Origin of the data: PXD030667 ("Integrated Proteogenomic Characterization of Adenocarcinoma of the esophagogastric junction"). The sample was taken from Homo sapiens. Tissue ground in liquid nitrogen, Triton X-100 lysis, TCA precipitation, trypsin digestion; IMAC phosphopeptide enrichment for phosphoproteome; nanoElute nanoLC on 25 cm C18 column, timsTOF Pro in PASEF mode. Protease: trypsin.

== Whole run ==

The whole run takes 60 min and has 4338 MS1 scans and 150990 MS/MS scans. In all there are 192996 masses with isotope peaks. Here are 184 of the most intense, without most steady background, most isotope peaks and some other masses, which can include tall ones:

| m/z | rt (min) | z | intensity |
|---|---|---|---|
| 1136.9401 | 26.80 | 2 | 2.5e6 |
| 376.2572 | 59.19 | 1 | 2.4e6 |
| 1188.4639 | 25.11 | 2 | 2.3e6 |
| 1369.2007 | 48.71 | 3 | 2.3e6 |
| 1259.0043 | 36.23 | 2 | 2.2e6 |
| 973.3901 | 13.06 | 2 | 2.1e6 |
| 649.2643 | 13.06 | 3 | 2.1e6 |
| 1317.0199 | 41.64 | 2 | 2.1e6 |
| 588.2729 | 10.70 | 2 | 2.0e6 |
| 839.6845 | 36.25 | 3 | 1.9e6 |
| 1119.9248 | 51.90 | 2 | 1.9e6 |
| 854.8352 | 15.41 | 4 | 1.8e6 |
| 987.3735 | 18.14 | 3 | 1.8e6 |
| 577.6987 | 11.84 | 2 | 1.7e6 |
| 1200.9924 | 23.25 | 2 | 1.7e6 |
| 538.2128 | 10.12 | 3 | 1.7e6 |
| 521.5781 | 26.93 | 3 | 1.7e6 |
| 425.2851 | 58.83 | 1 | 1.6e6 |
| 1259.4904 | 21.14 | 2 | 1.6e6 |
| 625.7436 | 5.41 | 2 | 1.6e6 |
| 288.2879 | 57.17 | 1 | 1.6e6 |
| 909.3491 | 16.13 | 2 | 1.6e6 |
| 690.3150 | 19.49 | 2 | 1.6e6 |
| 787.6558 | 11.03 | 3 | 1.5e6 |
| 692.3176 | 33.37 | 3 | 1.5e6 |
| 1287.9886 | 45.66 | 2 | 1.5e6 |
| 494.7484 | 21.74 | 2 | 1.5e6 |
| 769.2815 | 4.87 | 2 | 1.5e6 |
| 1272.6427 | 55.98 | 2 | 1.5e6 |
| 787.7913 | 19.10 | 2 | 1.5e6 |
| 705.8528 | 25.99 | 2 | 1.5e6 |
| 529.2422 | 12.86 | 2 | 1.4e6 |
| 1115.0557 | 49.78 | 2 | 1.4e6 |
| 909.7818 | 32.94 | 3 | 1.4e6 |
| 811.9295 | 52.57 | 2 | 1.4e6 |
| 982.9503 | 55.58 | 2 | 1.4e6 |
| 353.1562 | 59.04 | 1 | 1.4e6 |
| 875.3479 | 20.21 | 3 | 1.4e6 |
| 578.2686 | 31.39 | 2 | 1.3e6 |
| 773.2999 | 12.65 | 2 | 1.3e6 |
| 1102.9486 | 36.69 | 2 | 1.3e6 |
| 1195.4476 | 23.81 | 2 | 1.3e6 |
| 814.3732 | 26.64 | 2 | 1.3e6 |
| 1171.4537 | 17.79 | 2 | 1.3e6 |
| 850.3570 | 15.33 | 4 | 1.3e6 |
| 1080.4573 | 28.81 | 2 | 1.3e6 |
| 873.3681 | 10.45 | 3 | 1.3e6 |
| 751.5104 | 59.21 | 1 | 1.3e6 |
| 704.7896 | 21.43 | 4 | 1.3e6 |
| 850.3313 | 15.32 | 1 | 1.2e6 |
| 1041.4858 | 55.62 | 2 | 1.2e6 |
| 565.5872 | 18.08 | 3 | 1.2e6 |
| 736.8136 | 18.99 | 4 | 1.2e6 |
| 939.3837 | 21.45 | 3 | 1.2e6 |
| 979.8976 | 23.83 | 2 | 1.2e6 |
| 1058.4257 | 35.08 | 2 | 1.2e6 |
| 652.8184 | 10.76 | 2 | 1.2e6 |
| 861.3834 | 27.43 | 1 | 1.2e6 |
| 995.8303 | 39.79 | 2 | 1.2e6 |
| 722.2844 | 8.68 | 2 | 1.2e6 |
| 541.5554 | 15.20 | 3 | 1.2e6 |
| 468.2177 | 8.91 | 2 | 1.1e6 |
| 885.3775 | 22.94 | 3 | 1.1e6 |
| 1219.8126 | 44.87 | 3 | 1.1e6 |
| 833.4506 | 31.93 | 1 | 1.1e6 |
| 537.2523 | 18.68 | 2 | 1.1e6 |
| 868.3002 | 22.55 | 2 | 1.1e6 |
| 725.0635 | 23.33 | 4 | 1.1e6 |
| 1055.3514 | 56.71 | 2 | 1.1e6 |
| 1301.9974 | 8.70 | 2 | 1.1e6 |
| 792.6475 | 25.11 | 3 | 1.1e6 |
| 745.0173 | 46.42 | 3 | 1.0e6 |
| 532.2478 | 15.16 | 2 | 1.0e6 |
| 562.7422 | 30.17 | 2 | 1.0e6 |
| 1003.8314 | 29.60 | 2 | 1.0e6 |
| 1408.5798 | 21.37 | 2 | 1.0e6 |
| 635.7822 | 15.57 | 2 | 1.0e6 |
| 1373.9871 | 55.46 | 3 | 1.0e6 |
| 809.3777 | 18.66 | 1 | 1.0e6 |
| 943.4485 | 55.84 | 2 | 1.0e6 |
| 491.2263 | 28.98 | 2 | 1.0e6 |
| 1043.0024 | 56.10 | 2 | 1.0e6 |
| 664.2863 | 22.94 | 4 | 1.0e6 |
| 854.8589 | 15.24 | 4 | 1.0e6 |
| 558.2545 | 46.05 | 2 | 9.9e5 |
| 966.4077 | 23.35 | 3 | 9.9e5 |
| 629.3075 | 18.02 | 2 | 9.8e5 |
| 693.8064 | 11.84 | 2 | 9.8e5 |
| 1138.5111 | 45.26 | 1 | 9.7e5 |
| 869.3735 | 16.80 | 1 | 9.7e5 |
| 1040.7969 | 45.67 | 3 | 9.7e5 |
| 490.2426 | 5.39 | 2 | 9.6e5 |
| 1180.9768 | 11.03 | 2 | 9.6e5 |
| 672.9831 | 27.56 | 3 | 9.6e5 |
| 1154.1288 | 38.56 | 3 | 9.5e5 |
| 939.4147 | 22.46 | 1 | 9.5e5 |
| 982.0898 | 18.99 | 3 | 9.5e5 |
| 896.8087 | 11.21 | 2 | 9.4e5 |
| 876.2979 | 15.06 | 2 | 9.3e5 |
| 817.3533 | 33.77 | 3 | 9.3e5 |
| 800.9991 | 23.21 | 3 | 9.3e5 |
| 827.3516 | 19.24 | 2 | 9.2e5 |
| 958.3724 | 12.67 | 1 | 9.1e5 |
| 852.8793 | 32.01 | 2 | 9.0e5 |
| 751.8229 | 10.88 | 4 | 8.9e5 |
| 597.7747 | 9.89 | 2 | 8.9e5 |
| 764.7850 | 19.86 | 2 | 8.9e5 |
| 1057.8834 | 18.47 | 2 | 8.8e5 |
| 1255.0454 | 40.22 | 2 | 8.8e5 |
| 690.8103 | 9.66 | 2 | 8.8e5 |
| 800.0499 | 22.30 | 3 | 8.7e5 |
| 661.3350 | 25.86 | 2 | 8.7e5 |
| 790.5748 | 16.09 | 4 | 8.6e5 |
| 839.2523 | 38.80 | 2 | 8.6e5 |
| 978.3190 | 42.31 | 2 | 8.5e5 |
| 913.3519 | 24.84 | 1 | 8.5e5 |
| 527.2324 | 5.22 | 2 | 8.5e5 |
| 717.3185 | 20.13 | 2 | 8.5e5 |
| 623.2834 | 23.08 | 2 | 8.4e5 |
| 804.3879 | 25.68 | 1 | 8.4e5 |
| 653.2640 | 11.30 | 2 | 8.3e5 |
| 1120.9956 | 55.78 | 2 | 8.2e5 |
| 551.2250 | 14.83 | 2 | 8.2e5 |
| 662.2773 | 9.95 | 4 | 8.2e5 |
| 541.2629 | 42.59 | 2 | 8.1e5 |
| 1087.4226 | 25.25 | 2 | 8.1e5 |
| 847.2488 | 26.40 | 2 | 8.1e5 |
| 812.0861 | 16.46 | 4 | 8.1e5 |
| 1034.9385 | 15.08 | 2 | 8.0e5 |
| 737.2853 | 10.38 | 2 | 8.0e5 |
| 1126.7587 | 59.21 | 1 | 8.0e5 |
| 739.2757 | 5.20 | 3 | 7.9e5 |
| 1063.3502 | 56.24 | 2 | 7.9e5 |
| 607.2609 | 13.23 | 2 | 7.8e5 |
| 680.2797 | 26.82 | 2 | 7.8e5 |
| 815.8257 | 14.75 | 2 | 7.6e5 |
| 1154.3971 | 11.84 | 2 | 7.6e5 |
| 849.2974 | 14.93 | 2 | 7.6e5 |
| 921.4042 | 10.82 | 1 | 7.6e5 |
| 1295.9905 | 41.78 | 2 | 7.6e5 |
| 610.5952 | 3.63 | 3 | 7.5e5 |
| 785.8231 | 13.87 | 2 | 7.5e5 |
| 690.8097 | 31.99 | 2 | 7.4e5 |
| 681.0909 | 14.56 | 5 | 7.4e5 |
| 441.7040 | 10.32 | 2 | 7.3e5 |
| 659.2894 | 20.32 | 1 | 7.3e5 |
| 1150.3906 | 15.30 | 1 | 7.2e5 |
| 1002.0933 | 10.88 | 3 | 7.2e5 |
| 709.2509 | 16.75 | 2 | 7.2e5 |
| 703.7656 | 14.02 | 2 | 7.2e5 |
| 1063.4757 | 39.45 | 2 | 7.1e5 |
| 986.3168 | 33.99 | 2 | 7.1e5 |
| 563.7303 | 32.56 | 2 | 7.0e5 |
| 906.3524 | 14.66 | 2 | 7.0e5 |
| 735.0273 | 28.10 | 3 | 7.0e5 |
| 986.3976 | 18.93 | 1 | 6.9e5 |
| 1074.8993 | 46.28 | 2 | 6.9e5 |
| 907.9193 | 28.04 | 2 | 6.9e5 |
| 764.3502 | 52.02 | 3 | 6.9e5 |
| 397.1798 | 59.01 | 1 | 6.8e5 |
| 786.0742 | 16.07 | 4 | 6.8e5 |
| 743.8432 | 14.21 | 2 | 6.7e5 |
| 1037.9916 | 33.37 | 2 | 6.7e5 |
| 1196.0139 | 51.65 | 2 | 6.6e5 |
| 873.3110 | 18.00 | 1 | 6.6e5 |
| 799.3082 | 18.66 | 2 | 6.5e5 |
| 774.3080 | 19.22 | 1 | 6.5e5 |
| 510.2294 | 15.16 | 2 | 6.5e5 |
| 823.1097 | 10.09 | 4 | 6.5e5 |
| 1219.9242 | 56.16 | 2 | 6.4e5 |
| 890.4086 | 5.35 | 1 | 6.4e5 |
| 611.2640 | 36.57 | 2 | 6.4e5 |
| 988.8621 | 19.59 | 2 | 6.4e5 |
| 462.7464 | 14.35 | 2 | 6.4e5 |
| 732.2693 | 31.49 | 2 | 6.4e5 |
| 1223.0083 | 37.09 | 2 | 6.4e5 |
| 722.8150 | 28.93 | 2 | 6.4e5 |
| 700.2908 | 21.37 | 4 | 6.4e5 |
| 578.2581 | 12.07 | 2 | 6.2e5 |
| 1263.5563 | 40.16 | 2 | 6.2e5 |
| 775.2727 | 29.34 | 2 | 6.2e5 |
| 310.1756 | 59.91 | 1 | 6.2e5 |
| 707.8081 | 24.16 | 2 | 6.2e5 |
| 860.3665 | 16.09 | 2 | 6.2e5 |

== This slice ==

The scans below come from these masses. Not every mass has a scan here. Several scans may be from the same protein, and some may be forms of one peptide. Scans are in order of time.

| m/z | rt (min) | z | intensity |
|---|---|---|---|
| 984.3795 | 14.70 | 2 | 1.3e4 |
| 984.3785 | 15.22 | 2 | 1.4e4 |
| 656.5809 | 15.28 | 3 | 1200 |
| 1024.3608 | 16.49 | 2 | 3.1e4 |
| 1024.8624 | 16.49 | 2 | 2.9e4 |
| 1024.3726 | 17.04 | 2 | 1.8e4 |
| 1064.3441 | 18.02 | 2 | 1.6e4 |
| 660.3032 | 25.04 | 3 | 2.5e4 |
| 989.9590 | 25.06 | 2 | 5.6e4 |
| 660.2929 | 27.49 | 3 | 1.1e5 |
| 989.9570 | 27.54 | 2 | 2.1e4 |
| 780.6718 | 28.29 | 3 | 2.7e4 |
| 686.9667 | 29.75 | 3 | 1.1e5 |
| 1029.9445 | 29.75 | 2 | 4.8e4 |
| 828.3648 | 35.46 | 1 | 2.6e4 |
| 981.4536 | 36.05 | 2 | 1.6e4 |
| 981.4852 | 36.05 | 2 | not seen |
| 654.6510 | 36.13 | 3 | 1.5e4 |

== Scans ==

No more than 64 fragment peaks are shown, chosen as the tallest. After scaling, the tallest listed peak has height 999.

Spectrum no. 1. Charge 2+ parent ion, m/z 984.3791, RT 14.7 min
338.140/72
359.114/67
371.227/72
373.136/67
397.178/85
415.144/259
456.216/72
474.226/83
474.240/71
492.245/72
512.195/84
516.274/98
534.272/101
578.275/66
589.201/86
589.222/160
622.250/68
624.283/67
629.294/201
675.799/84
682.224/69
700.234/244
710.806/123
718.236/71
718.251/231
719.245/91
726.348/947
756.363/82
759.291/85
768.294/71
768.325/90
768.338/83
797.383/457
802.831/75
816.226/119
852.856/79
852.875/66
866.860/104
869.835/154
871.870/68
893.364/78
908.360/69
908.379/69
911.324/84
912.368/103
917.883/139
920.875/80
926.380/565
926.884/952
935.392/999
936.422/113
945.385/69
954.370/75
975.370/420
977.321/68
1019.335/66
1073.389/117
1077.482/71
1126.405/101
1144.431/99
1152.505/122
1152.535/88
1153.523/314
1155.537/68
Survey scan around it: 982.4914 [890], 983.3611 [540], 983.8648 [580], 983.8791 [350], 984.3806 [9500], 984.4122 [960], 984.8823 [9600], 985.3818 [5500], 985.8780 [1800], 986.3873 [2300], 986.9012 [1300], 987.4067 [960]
Proposed sequence: ETSDSS[Phospho]EPEEAPHTTDR (90%); ETSDS[Phospho]SEPEEAPHTTDR (10%)
The fragments leave the site open.
From: Rab effector MyRIP (MYRIP, Q8NFW9)
What each peak is (best match): 492.25 is y4, 629.29 is y5, 726.35 is y6, 797.38 is y7, 1152.54 is y10, 768.29 is y13++, 816.23 is b7, 474.23 is y4-H2O, 675.80 is y12-H3PO4++, 759.29 is y13-H2O++, 911.32 is y16-NH3++, 415.14 is b4-H2O, 589.20 is b6-H3PO4, 718.25 is b7-H3PO4, 1073.39 is b10-H3PO4, 1144.43 is b11-H3PO4, 935.39 is precursor-H3PO4++, 975.37 is precursor-H2O++

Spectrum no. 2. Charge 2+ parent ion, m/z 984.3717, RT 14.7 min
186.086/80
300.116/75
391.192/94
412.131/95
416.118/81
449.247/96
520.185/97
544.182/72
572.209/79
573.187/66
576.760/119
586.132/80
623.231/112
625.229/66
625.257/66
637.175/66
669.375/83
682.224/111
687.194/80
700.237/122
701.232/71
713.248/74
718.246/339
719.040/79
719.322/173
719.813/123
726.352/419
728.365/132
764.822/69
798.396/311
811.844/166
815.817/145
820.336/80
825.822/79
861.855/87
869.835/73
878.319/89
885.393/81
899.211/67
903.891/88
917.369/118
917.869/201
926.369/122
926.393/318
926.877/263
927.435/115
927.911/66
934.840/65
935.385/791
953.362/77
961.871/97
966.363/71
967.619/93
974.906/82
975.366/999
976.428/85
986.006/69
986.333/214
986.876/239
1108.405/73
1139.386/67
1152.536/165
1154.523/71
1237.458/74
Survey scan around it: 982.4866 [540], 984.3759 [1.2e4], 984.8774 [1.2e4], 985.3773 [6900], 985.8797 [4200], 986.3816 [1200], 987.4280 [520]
Proposed sequence: ETSDSS[Phospho]EPEEAPHTTDR (85%); ETSDS[Phospho]SEPEEAPHTTDR (10%)
The fragments leave the site open.
From: Rab effector MyRIP (MYRIP, Q8NFW9)
What each peak is (best match): 391.19 is y3, 726.35 is y6, 1152.54 is y10, 576.76 is y10++, 825.82 is y14++, 520.19 is b5, 687.19 is b6, 719.32 is y13-H3PO4++, 820.34 is y15-H3PO4++, 300.12 is b3-H2O, 718.25 is b7-H3PO4, 935.39 is precursor-H3PO4++, 975.37 is precursor-H2O++

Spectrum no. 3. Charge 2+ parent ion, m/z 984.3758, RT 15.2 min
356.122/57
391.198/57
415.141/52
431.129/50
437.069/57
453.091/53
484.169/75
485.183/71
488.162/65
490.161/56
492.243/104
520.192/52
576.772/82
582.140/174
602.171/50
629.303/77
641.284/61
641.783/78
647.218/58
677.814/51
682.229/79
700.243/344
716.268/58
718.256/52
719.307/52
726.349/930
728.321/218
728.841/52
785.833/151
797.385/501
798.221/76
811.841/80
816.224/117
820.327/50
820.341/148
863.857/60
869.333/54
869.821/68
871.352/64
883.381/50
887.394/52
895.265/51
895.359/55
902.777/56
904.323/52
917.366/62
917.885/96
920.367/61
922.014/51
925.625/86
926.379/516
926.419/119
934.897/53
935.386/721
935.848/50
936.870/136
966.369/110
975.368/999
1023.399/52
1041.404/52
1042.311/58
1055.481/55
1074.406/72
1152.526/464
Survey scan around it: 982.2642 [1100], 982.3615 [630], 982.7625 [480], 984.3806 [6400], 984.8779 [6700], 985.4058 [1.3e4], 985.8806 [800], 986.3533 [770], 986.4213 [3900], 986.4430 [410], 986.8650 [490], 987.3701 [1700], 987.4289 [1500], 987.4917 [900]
Same precursor as scan 1. A modification may sit on another residue here, which would move the fragments between the two sites. The peaks in common include scan 1's b7, y4, y5, y6, y7 and y10.
Proposed sequence: ETS[Phospho]DSSEPEEAPHTTDR (98%)
From: Rab effector MyRIP (MYRIP, Q8NFW9)
What each peak is: 391.20 is y3, 492.24 is y4, 629.30 is y5, 726.35 is y6, 797.39 is y7, 926.42 is y8, 1055.48 is y9, 1152.53 is y10, 576.77 is y10++, 641.28 is y11++, 728.32 is y13++, 785.83 is y14++, 869.33 is y15++, 816.22 is b7, 1042.31 is b9, 719.31 is y13-H2O++, 820.34 is y15-H3PO4++, 415.14 is b4-H3PO4, 582.14 is b5-H2O, 718.26 is b7-H3PO4, 798.22 is b7-H2O, 895.27 is b8-H2O, 935.39 is precursor-H3PO4++, 975.37 is precursor-H2O++, 641.78 is y11++ M+1

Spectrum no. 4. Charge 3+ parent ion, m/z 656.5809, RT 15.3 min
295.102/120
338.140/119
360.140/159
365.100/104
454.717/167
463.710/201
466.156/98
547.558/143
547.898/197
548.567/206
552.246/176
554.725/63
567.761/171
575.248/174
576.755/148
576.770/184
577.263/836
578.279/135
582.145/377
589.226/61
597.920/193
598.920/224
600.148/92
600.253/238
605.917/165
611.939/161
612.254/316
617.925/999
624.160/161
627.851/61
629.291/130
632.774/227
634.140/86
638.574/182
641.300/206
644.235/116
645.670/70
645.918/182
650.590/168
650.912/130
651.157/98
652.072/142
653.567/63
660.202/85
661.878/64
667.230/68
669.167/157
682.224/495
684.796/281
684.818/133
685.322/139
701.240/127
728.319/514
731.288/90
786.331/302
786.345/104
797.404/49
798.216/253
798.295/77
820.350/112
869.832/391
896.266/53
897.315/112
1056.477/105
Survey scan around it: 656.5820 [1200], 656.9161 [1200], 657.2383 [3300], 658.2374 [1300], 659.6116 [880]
The same neutral mass as scan 3, at another charge and at about the same time. Shared peaks include scan 3's y5, y10++ and y13++.
Proposed sequence: ETS[Phospho]DSSEPEEAPHTTDR (75%); ET[Phospho]SDSSEPEEAPHTTDR (25%)
The fragments leave the site open.
From: Rab effector MyRIP (MYRIP, Q8NFW9)
What each peak is (best match): 629.29 is y5, 797.40 is y7, 463.71 is y8++, 576.77 is y10++, 641.30 is y11++, 684.80 is y12++, 728.32 is y13++, 600.15 is b5, 897.32 is b16++, 454.72 is y8-H2O++, 567.76 is y10-H2O++, 632.77 is y11-NH3++, 820.35 is y15-H3PO4++, 582.15 is b5-H2O, 669.17 is b6-H2O, 798.22 is b7-H2O, 650.59 is precursor-H2O+++, 650.91 is precursor-NH3+++

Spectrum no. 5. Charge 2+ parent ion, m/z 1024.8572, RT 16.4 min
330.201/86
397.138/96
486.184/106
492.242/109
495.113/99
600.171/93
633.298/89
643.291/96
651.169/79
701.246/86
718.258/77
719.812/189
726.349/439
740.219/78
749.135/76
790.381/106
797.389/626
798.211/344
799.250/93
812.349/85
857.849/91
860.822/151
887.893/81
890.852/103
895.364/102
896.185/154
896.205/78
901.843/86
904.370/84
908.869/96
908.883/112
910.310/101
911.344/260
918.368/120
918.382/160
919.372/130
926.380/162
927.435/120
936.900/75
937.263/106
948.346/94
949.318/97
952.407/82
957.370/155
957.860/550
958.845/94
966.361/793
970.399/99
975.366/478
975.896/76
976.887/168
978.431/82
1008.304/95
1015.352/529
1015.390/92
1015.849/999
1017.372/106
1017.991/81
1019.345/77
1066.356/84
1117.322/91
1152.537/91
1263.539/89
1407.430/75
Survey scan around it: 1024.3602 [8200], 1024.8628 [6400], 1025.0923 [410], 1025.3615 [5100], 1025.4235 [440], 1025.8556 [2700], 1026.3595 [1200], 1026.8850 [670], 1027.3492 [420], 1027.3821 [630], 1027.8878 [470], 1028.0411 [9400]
Proposed sequence: ETS[Phospho]DSS[Phospho]EPEEAPHTTDR as its M+1 isotope (20%); ET[Phospho]S[Phospho]DSSEPEEAPHTTDR as its M+1 isotope (15%); ETS[Phospho]DS[Phospho]SEPEEAPHTTDR as its M+1 isotope (10%); ET[Phospho]SDSS[Phospho]EPEEAPHTTDR as its M+1 isotope (10%)
The fragments leave the site open.
From: Rab effector MyRIP (MYRIP, Q8NFW9), if the peptide is right
What each peak is (best match): 492.24 is y4, 726.35 is y6, 797.39 is y7, 1152.54 is y10, 896.21 is b7, 1263.54 is y11-H2O, 495.11 is b4-H2O, 749.14 is b6-H2O, 798.21 is b7-H3PO4, 975.37 is precursor-H3PO4++, 1015.35 is precursor-H2O++, 1015.85 is precursor-NH3++

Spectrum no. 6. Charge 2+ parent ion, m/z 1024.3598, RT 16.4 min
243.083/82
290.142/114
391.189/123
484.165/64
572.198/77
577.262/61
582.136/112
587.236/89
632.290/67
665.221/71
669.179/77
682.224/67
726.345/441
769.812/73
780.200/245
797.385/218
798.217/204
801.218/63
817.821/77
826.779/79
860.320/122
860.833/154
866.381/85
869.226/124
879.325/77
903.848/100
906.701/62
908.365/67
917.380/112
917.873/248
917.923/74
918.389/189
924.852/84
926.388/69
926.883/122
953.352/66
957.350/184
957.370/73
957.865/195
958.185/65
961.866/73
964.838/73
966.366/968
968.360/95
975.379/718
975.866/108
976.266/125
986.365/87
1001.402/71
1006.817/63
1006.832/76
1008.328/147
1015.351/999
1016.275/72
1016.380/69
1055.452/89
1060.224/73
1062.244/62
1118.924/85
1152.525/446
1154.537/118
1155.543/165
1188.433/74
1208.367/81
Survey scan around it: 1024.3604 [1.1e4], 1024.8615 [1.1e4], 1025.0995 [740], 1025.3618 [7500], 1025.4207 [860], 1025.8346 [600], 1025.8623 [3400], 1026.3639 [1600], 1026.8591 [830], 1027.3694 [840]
Proposed sequence: ETS[Phospho]DS[Phospho]SEPEEAPHTTDR (50%); ETS[Phospho]DSS[Phospho]EPEEAPHTTDR (25%); ETSDS[Phospho]S[Phospho]EPEEAPHTTDR (20%)
The fragments leave the site open.
From: Rab effector MyRIP (MYRIP, Q8NFW9)
What each peak is (best match): 290.14 is y2, 391.19 is y3, 726.35 is y6, 797.39 is y7, 1055.45 is y9, 1152.53 is y10, 860.32 is y15-H3PO4++, 582.14 is b5-H3PO4, 798.22 is b7-H3PO4, 1015.35 is precursor-H2O++

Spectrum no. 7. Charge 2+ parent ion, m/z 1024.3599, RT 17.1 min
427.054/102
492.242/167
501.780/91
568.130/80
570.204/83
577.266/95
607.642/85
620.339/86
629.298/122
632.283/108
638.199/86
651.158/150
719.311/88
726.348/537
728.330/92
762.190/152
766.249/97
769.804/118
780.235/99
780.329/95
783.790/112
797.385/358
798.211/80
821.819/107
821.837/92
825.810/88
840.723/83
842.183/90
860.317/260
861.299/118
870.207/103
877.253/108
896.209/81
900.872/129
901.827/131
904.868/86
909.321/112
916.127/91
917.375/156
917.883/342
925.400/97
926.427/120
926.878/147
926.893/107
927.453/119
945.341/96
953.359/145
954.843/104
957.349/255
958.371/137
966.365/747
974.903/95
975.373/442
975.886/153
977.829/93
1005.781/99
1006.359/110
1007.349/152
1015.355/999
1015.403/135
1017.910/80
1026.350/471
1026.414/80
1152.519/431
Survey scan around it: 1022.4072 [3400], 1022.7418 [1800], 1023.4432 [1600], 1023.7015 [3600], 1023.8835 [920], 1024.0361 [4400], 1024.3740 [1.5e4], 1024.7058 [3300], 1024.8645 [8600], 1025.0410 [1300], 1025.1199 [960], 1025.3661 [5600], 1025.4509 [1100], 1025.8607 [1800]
Against scan 1, this peptide measures about 79.96 Da heavier. Shared peaks include that scan's y4, y5, y6, y7 and y10.
Proposed sequence: ETS[Phospho]DSS[Phospho]EPEEAPHTTDR (50%); ETS[Phospho]DS[Phospho]SEPEEAPHTTDR (45%)
The fragments leave the site open.
From: Rab effector MyRIP (MYRIP, Q8NFW9)
What each peak is (best match): 492.24 is y4, 629.30 is y5, 726.35 is y6, 797.39 is y7, 926.43 is y8, 1152.52 is y10, 825.81 is y14++, 909.32 is y15++, 632.28 is y11-H2O++, 719.31 is y13-H3PO4++, 860.32 is y15-H3PO4++, 798.21 is b7-H3PO4, 975.37 is precursor-H3PO4++, 1015.36 is precursor-H2O++

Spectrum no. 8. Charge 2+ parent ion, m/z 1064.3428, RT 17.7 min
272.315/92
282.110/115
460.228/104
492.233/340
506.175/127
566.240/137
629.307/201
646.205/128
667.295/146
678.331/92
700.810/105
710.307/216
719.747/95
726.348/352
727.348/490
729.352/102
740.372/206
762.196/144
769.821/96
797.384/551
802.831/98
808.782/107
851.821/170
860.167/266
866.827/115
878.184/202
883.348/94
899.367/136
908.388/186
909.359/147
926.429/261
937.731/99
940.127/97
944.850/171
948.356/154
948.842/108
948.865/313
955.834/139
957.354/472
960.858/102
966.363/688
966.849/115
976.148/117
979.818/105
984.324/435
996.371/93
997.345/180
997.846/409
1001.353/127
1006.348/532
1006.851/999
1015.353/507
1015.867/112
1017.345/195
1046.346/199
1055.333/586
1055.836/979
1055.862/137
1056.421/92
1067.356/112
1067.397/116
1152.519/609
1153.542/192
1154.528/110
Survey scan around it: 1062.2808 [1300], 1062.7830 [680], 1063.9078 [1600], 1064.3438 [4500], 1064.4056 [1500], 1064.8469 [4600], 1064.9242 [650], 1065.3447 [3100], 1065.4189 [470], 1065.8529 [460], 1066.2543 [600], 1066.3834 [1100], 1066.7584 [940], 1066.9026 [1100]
Proposed sequence: ET[Phospho]S[Phospho]DS[Phospho]SEPEEAPHTTDR (30%); ETS[Phospho]DS[Phospho]S[Phospho]EPEEAPHTTDR (30%); ET[Phospho]S[Phospho]DSS[Phospho]EPEEAPHTTDR (15%); ET[Phospho]SDS[Phospho]S[Phospho]EPEEAPHTTDR (10%)
The fragments leave the site open.
From: Rab effector MyRIP (MYRIP, Q8NFW9)
What each peak is (best match): 492.23 is y4, 629.31 is y5, 726.35 is y6, 797.38 is y7, 926.43 is y8, 1152.52 is y10, 976.15 is b7, 878.18 is b7-H3PO4, 1015.35 is precursor-H3PO4++, 1055.33 is precursor-H2O++, 1055.84 is precursor-NH3++

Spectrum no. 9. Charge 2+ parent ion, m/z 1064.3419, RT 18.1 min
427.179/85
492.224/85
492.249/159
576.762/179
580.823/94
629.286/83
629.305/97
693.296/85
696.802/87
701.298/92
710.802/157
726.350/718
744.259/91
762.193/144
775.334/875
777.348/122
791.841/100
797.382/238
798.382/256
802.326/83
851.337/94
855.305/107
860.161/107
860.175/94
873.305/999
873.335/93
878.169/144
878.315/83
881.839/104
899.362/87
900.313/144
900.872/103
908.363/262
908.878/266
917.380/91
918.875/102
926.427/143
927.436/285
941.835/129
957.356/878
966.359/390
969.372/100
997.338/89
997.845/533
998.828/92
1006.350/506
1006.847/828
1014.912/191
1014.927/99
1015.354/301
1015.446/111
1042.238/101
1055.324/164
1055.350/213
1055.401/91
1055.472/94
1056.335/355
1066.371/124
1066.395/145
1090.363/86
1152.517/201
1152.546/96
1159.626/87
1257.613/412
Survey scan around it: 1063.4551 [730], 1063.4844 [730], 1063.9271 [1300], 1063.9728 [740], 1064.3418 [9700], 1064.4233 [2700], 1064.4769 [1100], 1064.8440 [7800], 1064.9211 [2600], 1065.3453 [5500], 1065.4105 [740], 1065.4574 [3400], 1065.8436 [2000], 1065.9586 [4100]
Against scan 1, the neutral mass is about 159.93 Da heavier. Recurring here: that scan's y4, y5, y6, y7 and y10.
Proposed sequence: ETS[Phospho]DS[Phospho]S[Phospho]EPEEAPHTTDR (70%); ET[Phospho]S[Phospho]DSS[Phospho]EPEEAPHTTDR (10%); ET[Phospho]S[Phospho]DS[Phospho]SEPEEAPHTTDR (5%); ET[Phospho]SDS[Phospho]S[Phospho]EPEEAPHTTDR (5%)
The fragments leave the site open.
From: Rab effector MyRIP (MYRIP, Q8NFW9)
What each peak is (best match): 492.25 is y4, 629.31 is y5, 726.35 is y6, 797.38 is y7, 926.43 is y8, 1055.47 is y9, 1152.52 is y10, 576.76 is y10++, 900.31 is y15-H3PO4++, 878.17 is b7-H3PO4, 1015.35 is precursor-H3PO4++, 1055.35 is precursor-H2O++

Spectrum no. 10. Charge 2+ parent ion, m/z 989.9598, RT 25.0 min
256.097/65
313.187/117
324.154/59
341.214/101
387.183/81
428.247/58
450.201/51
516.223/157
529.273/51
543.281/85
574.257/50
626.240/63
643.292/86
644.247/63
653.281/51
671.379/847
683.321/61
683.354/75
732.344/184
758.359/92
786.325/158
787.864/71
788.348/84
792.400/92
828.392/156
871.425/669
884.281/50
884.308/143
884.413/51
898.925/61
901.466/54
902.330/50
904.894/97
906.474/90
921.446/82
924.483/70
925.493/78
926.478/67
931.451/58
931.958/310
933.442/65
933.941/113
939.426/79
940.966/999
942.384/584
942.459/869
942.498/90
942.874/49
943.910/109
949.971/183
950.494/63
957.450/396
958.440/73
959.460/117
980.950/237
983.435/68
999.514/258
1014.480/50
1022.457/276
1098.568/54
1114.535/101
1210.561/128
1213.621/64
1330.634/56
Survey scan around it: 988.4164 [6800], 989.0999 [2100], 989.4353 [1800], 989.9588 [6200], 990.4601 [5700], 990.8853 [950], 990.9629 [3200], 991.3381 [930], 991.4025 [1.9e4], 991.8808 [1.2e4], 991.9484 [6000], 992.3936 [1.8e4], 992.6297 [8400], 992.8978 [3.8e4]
Proposed sequence: LGSEEPSKEPSS[Phospho]PSAQLR (80%); LGSEEPSKEPS[Phospho]SPSAQLR (10%)
The fragments leave the site open.
From: Rab effector MyRIP (MYRIP, Q8NFW9)
What each peak is (best match): 671.38 is y6, 1022.46 is y9, 732.34 is y13++, 904.89 is y16++, 387.18 is b4, 516.22 is b5, 828.39 is b8, 957.45 is b9, 924.48 is y9-H3PO4, 683.35 is y13-H3PO4++, 787.86 is y14-H2O++, 788.35 is y14-NH3++, 884.41 is y17-H3PO4++, 939.43 is b9-H2O, 1210.56 is b12-H3PO4, 940.97 is precursor-H3PO4++, 980.95 is precursor-H2O++, 925.49 is y9-H3PO4 M+1

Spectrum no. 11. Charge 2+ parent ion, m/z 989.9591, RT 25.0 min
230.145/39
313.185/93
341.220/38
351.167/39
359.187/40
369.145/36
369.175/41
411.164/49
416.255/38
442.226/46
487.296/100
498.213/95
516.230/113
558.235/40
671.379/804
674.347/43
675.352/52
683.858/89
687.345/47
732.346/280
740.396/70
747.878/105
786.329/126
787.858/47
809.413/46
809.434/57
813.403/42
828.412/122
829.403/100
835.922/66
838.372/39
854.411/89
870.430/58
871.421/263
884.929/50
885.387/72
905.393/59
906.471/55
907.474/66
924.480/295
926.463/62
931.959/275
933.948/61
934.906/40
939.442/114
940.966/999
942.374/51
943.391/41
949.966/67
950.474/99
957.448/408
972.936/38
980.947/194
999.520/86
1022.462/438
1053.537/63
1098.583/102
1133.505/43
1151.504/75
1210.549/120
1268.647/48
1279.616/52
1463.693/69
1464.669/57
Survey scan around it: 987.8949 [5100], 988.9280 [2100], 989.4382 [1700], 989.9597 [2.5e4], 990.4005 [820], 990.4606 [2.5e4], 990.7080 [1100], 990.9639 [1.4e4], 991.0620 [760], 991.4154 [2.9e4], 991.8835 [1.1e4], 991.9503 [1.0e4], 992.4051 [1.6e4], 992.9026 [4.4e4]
Proposed sequence: LGSEEPSKEPSS[Phospho]PSAQLR (98%)
From: Rab effector MyRIP (MYRIP, Q8NFW9)
What each peak is: 416.26 is y3, 487.30 is y4, 671.38 is y6, 838.37 is y7, 1022.46 is y9, 1151.50 is y10, 1279.62 is y11, 1463.69 is y13, 732.35 is y13++, 516.23 is b5, 828.41 is b8, 957.45 is b9, 740.40 is y7-H3PO4, 924.48 is y9-H3PO4, 1053.54 is y10-H3PO4, 1133.51 is y10-H2O, 1268.65 is y12-H3PO4, 747.88 is y14-H3PO4++, 787.86 is y14-H2O++, 369.18 is b4-H2O, 498.21 is b5-H2O, 939.44 is b9-H2O, 1210.55 is b12-H3PO4, 940.97 is precursor-H3PO4++, 980.95 is precursor-H2O++, 313.19 is int PSK, 442.23 is int EPSK

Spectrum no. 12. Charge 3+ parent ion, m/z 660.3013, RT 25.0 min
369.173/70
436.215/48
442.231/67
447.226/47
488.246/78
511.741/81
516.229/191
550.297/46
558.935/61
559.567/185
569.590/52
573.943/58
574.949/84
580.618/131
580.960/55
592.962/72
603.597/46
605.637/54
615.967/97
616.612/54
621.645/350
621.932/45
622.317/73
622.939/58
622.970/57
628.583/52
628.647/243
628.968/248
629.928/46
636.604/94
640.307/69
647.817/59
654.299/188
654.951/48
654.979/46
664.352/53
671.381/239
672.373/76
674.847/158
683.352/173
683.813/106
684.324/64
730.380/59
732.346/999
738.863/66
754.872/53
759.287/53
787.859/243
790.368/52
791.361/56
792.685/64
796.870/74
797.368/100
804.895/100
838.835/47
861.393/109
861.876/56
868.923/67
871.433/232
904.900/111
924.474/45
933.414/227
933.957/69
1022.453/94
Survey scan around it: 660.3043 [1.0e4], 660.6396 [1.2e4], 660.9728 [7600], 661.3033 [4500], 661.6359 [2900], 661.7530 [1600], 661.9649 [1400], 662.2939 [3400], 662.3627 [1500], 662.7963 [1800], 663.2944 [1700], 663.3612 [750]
The same neutral mass as scan 11, in a different charge state and at about the same time. The peaks in common include that scan's b5, y6, y9 and y13++.
Proposed sequence: LGSEEPSKEPSS[Phospho]PSAQLR (85%); LGSEEPSKEPS[Phospho]SPSAQLR (10%)
The fragments leave the site open.
From: Rab effector MyRIP (MYRIP, Q8NFW9)
What each peak is (best match): 671.38 is y6, 1022.45 is y9, 511.74 is y9++, 640.31 is y11++, 683.81 is y12++, 732.35 is y13++, 796.87 is y14++, 861.39 is y15++, 904.90 is y16++, 933.41 is y17++, 516.23 is b5, 924.47 is y9-H3PO4, 683.35 is y13-H3PO4++, 787.86 is y14-H2O++, 369.17 is b4-H2O, 797.37 is b16-H3PO4++, 654.30 is precursor-H2O+++, 442.23 is int EPSK

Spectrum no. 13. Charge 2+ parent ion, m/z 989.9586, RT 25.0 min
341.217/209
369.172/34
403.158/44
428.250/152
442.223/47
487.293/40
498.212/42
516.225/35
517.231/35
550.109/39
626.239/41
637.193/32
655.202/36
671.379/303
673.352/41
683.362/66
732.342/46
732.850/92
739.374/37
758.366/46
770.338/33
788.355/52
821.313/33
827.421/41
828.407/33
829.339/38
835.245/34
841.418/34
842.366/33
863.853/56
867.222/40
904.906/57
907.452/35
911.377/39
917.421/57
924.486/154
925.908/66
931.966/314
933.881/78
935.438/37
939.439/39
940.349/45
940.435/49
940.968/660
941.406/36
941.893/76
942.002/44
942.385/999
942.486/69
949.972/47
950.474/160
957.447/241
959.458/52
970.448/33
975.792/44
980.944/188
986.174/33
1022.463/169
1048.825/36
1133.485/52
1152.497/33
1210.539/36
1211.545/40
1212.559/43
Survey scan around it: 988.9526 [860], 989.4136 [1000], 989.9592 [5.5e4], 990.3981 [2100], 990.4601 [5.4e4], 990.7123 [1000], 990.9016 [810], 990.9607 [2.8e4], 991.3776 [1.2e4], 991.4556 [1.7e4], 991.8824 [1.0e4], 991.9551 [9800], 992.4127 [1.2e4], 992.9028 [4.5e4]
The same precursor as scan 11 and at about the same time. The peaks in common include scan 11's b5, b8, b9, y4, y6, y9 and y13++.
Proposed sequence: LGSEEPSKEPSS[Phospho]PSAQLR (75%); LGSEEPSKEPS[Phospho]SPSAQLR (10%)
The fragments leave the site open.
From: Rab effector MyRIP (MYRIP, Q8NFW9)
What each peak is (best match): 487.29 is y4, 671.38 is y6, 1022.46 is y9, 732.34 is y13++, 904.91 is y16++, 516.23 is b5, 828.41 is b8, 957.45 is b9, 827.42 is y8-H3PO4, 924.49 is y9-H3PO4, 1133.49 is y10-H2O, 683.36 is y13-H3PO4++, 788.36 is y14-NH3++, 369.17 is b4-H2O, 498.21 is b5-H2O, 939.44 is b9-H2O, 940.44 is b9-NH3, 1210.54 is b12-H3PO4, 940.97 is precursor-H3PO4++, 980.94 is precursor-H2O++, 1211.55 is b12-H3PO4 M+1

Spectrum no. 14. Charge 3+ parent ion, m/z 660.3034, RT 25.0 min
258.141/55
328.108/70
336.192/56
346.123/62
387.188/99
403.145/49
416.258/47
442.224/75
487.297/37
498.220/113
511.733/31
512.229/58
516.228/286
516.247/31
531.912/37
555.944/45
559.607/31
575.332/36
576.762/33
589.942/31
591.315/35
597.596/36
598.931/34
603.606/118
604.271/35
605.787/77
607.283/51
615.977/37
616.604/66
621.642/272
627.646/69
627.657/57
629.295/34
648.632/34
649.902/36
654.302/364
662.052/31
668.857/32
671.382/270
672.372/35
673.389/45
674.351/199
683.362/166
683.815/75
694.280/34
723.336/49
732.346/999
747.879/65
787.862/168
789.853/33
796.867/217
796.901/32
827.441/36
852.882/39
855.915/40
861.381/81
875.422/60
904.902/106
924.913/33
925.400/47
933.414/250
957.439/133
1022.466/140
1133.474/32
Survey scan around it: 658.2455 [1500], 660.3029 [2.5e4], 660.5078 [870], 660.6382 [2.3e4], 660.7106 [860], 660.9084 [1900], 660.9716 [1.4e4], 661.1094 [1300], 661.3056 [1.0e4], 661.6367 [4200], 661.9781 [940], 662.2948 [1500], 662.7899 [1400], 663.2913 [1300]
Same precursor as scan 12 and at about the same time. The peaks in common include scan 12's y9, y9++, y12++, y13++, y14++, y15++, y16++ and y17++.
Proposed sequence: LGSEEPSKEPSS[Phospho]PSAQLR (80%); LGSEEPSKEPS[Phospho]SPSAQLR (15%)
The fragments leave the site open.
From: Rab effector MyRIP (MYRIP, Q8NFW9)
What each peak is (best match): 416.26 is y3, 487.30 is y4, 671.38 is y6, 336.19 is y6++, 925.40 is y8, 1022.47 is y9, 511.73 is y9++, 683.82 is y12++, 732.35 is y13++, 796.87 is y14++, 861.38 is y15++, 904.90 is y16++, 603.61 is y16+++, 933.41 is y17++, 258.14 is b3, 387.19 is b4, 516.23 is b5, 957.44 is b9, 827.44 is y8-H3PO4, 591.32 is y11-H3PO4++, 683.36 is y13-H3PO4++, 723.34 is y13-H2O++, 747.88 is y14-H3PO4++, 787.86 is y14-H2O++, 852.88 is y15-NH3++, 855.92 is y16-H3PO4++, 924.91 is y17-NH3++, 498.22 is b5-H2O, 605.79 is b12-H3PO4++, 694.28 is b13-H2O++, 627.65 is precursor-H3PO4+++, 654.30 is precursor-H2O+++, 346.12 is int SEE, 403.15 is int GSEE

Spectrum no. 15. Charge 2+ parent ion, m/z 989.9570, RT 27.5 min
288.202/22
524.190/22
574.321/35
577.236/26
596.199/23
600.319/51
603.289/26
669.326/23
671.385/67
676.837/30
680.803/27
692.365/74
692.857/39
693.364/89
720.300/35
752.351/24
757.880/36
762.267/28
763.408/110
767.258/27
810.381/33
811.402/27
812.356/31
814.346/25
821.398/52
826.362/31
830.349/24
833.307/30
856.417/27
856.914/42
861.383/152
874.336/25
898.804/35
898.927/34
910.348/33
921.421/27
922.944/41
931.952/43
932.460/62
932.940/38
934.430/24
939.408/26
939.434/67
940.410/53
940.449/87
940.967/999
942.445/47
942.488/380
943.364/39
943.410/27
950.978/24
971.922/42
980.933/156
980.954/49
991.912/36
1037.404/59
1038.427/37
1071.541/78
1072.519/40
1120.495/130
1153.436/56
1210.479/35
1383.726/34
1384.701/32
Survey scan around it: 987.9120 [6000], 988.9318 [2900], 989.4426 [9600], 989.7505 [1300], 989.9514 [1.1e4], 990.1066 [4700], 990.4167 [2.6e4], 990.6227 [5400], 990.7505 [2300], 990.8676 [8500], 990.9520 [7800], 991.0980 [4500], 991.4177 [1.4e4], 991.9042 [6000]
Proposed sequence: LGS[Phospho]EEPSKEPSSPSAQLR (90%)
From: Rab effector MyRIP (MYRIP, Q8NFW9)
What each peak is: 288.20 is y2, 574.32 is y5, 671.39 is y6, 942.49 is y9, 1071.54 is y10, 600.32 is y11++, 1383.73 is y13, 692.37 is y13++, 821.40 is y15++, 596.20 is b5, 1037.40 is b9, 762.27 is b7-H2O, 939.43 is b9-H3PO4, 940.97 is precursor-H3PO4++, 980.95 is precursor-H2O++

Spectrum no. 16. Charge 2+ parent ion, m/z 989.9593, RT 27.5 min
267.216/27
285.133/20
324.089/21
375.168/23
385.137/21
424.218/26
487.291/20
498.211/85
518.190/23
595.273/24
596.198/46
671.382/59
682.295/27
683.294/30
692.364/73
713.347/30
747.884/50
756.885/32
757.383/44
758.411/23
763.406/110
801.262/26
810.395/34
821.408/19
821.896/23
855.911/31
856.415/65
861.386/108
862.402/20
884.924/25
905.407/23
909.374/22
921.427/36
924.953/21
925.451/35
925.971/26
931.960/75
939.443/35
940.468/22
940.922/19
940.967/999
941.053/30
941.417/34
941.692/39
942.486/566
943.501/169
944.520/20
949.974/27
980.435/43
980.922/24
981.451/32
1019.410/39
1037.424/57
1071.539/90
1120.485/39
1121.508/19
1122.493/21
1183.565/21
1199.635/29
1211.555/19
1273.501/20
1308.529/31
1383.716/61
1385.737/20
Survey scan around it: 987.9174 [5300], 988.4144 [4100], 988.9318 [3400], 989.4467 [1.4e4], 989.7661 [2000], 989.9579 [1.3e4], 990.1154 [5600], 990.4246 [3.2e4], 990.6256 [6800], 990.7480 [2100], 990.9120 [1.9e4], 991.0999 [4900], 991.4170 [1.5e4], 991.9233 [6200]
The same precursor as scan 15 and at about the same time. The peaks in common include scan 15's b5, b9, y6, y9, y10, y13, y13++ and y15++.
Proposed sequence: LGS[Phospho]EEPSKEPSSPSAQLR (99%)
From: Rab effector MyRIP (MYRIP, Q8NFW9)
What each peak is: 487.29 is y4, 671.38 is y6, 758.41 is y7, 942.49 is y9, 1071.54 is y10, 1199.64 is y11, 1383.72 is y13, 692.36 is y13++, 756.89 is y14++, 821.41 is y15++, 596.20 is b5, 1037.42 is b9, 1308.53 is b12, 747.88 is y14-H2O++, 855.91 is y16-H3PO4++, 498.21 is b5-H3PO4, 595.27 is b6-H3PO4, 682.30 is b7-H3PO4, 810.40 is b8-H3PO4, 939.44 is b9-H3PO4, 1019.41 is b9-H2O, 940.97 is precursor-H3PO4++, 981.45 is precursor-NH3++, 757.38 is y14++ M+1

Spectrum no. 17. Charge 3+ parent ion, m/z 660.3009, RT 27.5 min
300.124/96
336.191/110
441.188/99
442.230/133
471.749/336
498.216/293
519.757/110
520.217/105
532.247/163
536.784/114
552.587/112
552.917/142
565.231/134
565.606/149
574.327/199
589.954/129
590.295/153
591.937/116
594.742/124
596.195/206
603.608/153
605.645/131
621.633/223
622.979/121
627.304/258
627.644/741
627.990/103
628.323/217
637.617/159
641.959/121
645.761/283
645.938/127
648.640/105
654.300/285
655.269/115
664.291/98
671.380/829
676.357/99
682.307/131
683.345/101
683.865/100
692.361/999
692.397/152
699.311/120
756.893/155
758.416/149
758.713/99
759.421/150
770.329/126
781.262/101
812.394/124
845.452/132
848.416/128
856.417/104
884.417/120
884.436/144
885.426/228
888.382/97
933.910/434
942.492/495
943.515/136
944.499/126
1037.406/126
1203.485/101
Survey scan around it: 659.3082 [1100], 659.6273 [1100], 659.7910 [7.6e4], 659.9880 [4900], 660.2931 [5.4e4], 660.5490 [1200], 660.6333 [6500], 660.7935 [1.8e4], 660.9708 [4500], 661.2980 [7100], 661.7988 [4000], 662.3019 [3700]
The same neutral mass as scan 15, at another charge and at about the same time. Shared peaks include scan 15's b5, b9, y5, y6, y9 and y13++.
Proposed sequence: LGS[Phospho]EEPSKEPSSPSAQLR (98%)
From: Rab effector MyRIP (MYRIP, Q8NFW9)
What each peak is: 574.33 is y5, 671.38 is y6, 336.19 is y6++, 758.42 is y7, 845.45 is y8, 942.49 is y9, 471.75 is y9++, 692.36 is y13++, 756.89 is y14++, 596.20 is b5, 1037.41 is b9, 683.35 is y13-H2O++, 683.87 is y13-NH3++, 812.39 is y15-H2O++, 884.44 is y17-H3PO4++, 498.22 is b5-H3PO4, 682.31 is b7-H3PO4, 1203.49 is b11-H2O, 645.76 is b12-H2O++, 627.64 is precursor-H3PO4+++, 654.30 is precursor-H2O+++, 442.23 is int EPSK

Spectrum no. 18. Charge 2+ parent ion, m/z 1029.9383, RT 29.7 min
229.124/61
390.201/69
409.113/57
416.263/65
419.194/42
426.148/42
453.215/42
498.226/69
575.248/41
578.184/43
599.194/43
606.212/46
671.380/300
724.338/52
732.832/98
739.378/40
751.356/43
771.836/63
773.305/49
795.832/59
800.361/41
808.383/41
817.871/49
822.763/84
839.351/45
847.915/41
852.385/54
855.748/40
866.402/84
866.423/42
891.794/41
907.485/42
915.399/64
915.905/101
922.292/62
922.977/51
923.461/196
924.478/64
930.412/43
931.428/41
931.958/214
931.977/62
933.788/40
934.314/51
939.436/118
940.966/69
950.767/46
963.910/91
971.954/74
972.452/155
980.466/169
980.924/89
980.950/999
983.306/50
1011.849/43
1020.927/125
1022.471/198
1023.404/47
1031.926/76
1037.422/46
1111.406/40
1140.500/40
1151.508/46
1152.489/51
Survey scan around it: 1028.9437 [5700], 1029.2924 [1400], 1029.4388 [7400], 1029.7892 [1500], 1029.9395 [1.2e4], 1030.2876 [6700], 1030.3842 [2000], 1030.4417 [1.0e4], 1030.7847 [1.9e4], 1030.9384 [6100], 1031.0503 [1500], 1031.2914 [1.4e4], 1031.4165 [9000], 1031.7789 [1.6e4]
Proposed sequence: LGSEEPS[Phospho]KEPSS[Phospho]PSAQLR (40%); LGS[Phospho]EEPSKEPSS[Phospho]PSAQLR (30%); LGSEEPS[Phospho]KEPS[Phospho]SPSAQLR (10%); LGS[Phospho]EEPSKEPS[Phospho]SPSAQLR (5%)
The fragments leave the site open.
From: Rab effector MyRIP (MYRIP, Q8NFW9)
What each peak is (best match): 416.26 is y3, 671.38 is y6, 1022.47 is y9, 1151.51 is y10, 1037.42 is b9, 852.39 is y15-H3PO4++, 498.23 is b5-H2O, 939.44 is b9-H3PO4, 980.95 is precursor-H3PO4++

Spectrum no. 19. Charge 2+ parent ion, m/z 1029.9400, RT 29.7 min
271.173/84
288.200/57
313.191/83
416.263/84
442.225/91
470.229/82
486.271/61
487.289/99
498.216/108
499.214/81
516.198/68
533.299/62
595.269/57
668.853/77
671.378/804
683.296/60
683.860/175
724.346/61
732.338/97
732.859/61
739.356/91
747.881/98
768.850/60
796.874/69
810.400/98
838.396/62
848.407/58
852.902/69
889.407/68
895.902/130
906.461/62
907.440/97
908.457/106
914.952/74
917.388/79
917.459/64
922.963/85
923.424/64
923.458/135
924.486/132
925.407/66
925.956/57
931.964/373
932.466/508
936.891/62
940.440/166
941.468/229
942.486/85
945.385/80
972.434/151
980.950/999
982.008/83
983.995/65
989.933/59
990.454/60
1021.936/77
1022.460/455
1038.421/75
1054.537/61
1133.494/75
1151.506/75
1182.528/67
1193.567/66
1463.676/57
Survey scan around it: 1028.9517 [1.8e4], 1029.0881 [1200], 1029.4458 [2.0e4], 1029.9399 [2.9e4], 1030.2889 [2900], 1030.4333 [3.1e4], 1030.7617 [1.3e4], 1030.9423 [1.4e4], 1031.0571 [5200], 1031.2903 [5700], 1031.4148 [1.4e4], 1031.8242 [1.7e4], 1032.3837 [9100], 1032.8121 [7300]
Against scan 16, the neutral mass is about 79.96 Da heavier. Recurring here: that scan's y4 and y6. Shifted by that mass, divided by the ion's charge: that scan's y9 to 1022.46, y10 to 1151.51, y13 to 1463.68, y13++ to 732.34, y14++ to 796.87.
Proposed sequence: LGS[Phospho]EEPSKEPSS[Phospho]PSAQLR (90%); LGS[Phospho]EEPSKEPS[Phospho]SPSAQLR (10%)
The fragments leave the site open.
From: Rab effector MyRIP (MYRIP, Q8NFW9)
What each peak is (best match): 288.20 is y2, 416.26 is y3, 487.29 is y4, 671.38 is y6, 838.40 is y7, 925.41 is y8, 1022.46 is y9, 1151.51 is y10, 1463.68 is y13, 732.34 is y13++, 796.87 is y14++, 271.17 is y2-NH3, 924.49 is y9-H3PO4, 1133.49 is y10-H2O, 747.88 is y14-H3PO4++, 895.90 is y16-H3PO4++, 498.22 is b5-H3PO4, 595.27 is b6-H3PO4, 810.40 is b8-H3PO4, 470.23 is b9-H3PO4++, 980.95 is precursor-H3PO4++, 442.23 is int EPSK

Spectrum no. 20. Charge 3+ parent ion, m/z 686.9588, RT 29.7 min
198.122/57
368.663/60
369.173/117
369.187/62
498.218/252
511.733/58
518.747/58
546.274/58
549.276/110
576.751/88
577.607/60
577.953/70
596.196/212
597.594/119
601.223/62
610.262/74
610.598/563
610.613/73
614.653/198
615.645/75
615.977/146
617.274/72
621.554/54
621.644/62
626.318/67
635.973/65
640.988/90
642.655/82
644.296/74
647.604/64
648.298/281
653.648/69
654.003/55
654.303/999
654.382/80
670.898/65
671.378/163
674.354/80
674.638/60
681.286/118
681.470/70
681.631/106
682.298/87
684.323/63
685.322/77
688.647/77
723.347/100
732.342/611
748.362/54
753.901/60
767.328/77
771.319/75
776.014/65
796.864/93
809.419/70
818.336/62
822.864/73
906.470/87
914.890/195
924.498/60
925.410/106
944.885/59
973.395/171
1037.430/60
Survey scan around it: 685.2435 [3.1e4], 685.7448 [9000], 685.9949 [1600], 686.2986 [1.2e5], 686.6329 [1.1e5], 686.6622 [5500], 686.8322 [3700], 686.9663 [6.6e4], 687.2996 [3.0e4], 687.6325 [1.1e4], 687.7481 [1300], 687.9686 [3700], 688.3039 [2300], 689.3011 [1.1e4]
The same neutral mass as scan 19, at another charge and at about the same time. The peaks in common include scan 19's y6, y8, y13++ and y14++.
Proposed sequence: LGS[Phospho]EEPSKEPSS[Phospho]PSAQLR (70%); LGS[Phospho]EEPSKEPS[Phospho]SPSAQLR (20%)
The fragments leave the site open.
From: Rab effector MyRIP (MYRIP, Q8NFW9)
What each peak is (best match): 671.38 is y6, 925.41 is y8, 511.73 is y9++, 732.34 is y13++, 796.86 is y14++, 944.89 is y16++, 973.40 is y17++, 596.20 is b5, 723.35 is y13-H2O++, 369.17 is b4-H3PO4, 498.22 is b5-H3PO4, 682.30 is b7-H3PO4, 518.75 is b10-H3PO4++, 654.30 is precursor-H3PO4+++, 681.29 is precursor-NH3+++

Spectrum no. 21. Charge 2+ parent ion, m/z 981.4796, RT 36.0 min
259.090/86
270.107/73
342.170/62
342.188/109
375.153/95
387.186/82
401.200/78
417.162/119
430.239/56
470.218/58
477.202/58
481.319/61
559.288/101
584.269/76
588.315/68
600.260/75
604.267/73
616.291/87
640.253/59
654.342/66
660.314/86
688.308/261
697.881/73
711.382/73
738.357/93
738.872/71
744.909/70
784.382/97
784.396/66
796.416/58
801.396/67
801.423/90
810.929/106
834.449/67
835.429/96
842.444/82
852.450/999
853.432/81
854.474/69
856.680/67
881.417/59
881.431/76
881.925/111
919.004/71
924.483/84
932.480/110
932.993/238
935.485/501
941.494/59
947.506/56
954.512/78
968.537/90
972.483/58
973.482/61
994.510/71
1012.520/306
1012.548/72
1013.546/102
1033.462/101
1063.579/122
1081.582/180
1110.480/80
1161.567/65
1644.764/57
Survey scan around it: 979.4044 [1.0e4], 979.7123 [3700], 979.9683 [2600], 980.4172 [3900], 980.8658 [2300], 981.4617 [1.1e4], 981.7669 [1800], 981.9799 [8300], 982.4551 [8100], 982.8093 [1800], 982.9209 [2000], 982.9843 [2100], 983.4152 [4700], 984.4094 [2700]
Proposed sequence: SITGEEALKT[Phospho]PPVEAPSR (90%)
From: Rab effector MyRIP (MYRIP, Q8NFW9)
What each peak is: 430.24 is y4, 559.29 is y5, 852.45 is y8, 1033.46 is y9, 1161.57 is y10, 881.43 is y16++, 688.31 is b7, 801.40 is b8, 834.45 is y8-H2O, 835.43 is y8-NH3, 935.49 is y9-H3PO4, 1063.58 is y10-H3PO4, 470.22 is b5-H2O, 1012.52 is b10-H3PO4, 660.31 is a7, 932.48 is precursor-H3PO4++, 972.48 is precursor-H2O++, 259.09 is int EE, 401.20 is int ITGE, 417.16 is int TGEE, 881.93 is y16++ M+1

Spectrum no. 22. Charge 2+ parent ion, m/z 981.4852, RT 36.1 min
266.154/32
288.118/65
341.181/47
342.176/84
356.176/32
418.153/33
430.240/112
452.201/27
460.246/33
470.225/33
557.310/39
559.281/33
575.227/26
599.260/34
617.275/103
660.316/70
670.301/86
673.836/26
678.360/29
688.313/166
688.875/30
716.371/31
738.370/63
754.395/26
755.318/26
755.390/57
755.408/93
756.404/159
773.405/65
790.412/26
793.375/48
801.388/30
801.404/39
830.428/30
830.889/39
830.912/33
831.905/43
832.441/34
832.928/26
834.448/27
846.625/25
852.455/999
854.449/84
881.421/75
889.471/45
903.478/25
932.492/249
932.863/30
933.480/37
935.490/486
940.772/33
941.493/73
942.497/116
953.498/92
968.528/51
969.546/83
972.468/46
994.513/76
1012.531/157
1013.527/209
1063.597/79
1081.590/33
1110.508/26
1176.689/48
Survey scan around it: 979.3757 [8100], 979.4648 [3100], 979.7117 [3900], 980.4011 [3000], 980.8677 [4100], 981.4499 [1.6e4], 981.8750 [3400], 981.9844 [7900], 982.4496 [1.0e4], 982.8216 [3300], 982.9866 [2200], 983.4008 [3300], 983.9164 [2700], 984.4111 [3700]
The same precursor as scan 21 and at about the same time. Recurring here: that scan's b7, b8, y4, y5, y8 and y16++.
Proposed sequence: SITGEEALKT[Phospho]PPVEAPSR (99%)
From: Rab effector MyRIP (MYRIP, Q8NFW9)
What each peak is: 430.24 is y4, 559.28 is y5, 755.41 is y7, 852.46 is y8, 881.42 is y16++, 617.28 is b6, 688.31 is b7, 801.40 is b8, 1110.51 is b10, 342.18 is y3-NH3, 738.37 is y7-NH3, 834.45 is y8-H2O, 935.49 is y9-H3PO4, 1063.60 is y10-H3PO4, 688.88 is y13-H3PO4++, 832.44 is y16-H3PO4++, 341.18 is b4-H2O, 470.23 is b5-H2O, 599.26 is b6-H2O, 670.30 is b7-H2O, 1012.53 is b10-H3PO4, 793.38 is b15-H2O++, 660.32 is a7, 773.41 is a8, 932.49 is precursor-H3PO4++, 972.47 is precursor-H2O++, 288.12 is int TGE

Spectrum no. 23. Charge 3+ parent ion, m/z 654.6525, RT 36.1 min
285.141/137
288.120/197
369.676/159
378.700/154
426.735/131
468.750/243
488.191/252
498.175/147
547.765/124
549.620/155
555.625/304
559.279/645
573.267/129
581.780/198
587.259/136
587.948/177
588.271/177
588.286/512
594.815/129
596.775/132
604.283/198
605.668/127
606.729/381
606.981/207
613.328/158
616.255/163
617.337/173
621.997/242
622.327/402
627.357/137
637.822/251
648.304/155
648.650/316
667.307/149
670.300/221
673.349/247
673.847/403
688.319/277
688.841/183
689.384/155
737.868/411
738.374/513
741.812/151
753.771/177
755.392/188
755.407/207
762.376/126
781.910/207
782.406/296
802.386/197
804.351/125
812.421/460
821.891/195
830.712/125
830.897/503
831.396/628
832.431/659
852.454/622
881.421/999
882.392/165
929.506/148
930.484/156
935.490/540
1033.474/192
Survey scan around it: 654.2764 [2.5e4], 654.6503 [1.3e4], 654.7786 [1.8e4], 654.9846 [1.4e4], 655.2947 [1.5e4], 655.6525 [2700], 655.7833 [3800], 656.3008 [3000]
The same neutral mass as scan 21, in a different charge state and at about the same time. The peaks in common include scan 21's b7, y5, y8, y9 and y16++.
Proposed sequence: SITGEEALKT[Phospho]PPVEAPSR (99%)
From: Rab effector MyRIP (MYRIP, Q8NFW9)
What each peak is: 559.28 is y5, 755.41 is y7, 852.45 is y8, 426.74 is y8++, 1033.47 is y9, 637.82 is y11++, 673.35 is y12++, 737.87 is y13++, 830.90 is y15++, 881.42 is y16++, 688.32 is b7, 929.51 is b9, 604.28 is b11++, 802.39 is b15++, 738.37 is y7-NH3, 935.49 is y9-H3PO4, 781.91 is y15-H3PO4++, 821.89 is y15-H2O++, 832.43 is y16-H3PO4++, 670.30 is b7-H2O, 622.00 is precursor-H3PO4+++, 648.65 is precursor-H2O+++, 288.12 is int TGE, 622.33 is precursor-H3PO4+++ M+1, 673.85 is y12++ M+1, 782.41 is y15-H3PO4++ M+1, 831.40 is y15++ M+1

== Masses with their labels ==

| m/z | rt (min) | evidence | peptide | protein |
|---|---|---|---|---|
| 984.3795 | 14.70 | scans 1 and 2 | ETSDSS[Phospho]EPEEAPHTTDR (site uncertain) | MYRIP |
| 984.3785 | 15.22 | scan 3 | ETS[Phospho]DSSEPEEAPHTTDR | MYRIP |
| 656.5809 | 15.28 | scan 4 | ETS[Phospho]DSSEPEEAPHTTDR (site uncertain) | MYRIP |
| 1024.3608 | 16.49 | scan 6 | ETS[Phospho]DS[Phospho]SEPEEAPHTTDR (site uncertain) | MYRIP |
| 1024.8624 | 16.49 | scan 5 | ETS[Phospho]DSS[Phospho]EPEEAPHTTDR as its M+1 isotope (only a guess) | MYRIP, if the peptide is right |
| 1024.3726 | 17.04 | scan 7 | ETS[Phospho]DSS[Phospho]EPEEAPHTTDR (site uncertain) | MYRIP |
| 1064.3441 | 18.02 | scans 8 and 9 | ETS[Phospho]DS[Phospho]S[Phospho]EPEEAPHTTDR (site uncertain) | MYRIP |
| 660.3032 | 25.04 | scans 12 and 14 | LGSEEPSKEPSS[Phospho]PSAQLR (site uncertain) | MYRIP |
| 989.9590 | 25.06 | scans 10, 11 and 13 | LGSEEPSKEPSS[Phospho]PSAQLR | MYRIP |
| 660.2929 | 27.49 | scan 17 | LGS[Phospho]EEPSKEPSSPSAQLR | MYRIP |
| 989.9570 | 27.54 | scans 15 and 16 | LGS[Phospho]EEPSKEPSSPSAQLR | MYRIP |
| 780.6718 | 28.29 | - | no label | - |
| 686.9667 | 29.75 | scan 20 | LGS[Phospho]EEPSKEPSS[Phospho]PSAQLR (site uncertain) | MYRIP |
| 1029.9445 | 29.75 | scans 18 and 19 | LGS[Phospho]EEPSKEPSS[Phospho]PSAQLR (site uncertain) | MYRIP |
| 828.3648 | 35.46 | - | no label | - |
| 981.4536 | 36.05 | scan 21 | SITGEEALKT[Phospho]PPVEAPSR | MYRIP |
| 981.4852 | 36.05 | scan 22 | SITGEEALKT[Phospho]PPVEAPSR | MYRIP |
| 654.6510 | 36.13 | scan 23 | SITGEEALKT[Phospho]PPVEAPSR | MYRIP |

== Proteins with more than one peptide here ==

- Scans 1, 2, 3, 4, 6, 7, 8, 9, 10, 11, 12, 13, 14, 15, 16, 17, 18, 19, 20, 21, 22 and 23: 3 peptides of Rab effector MyRIP (MYRIP, Q8NFW9). These scans cover residues 298-315, 506-522 and 532-549 of its 859 residues. Scan 5 may belong here too.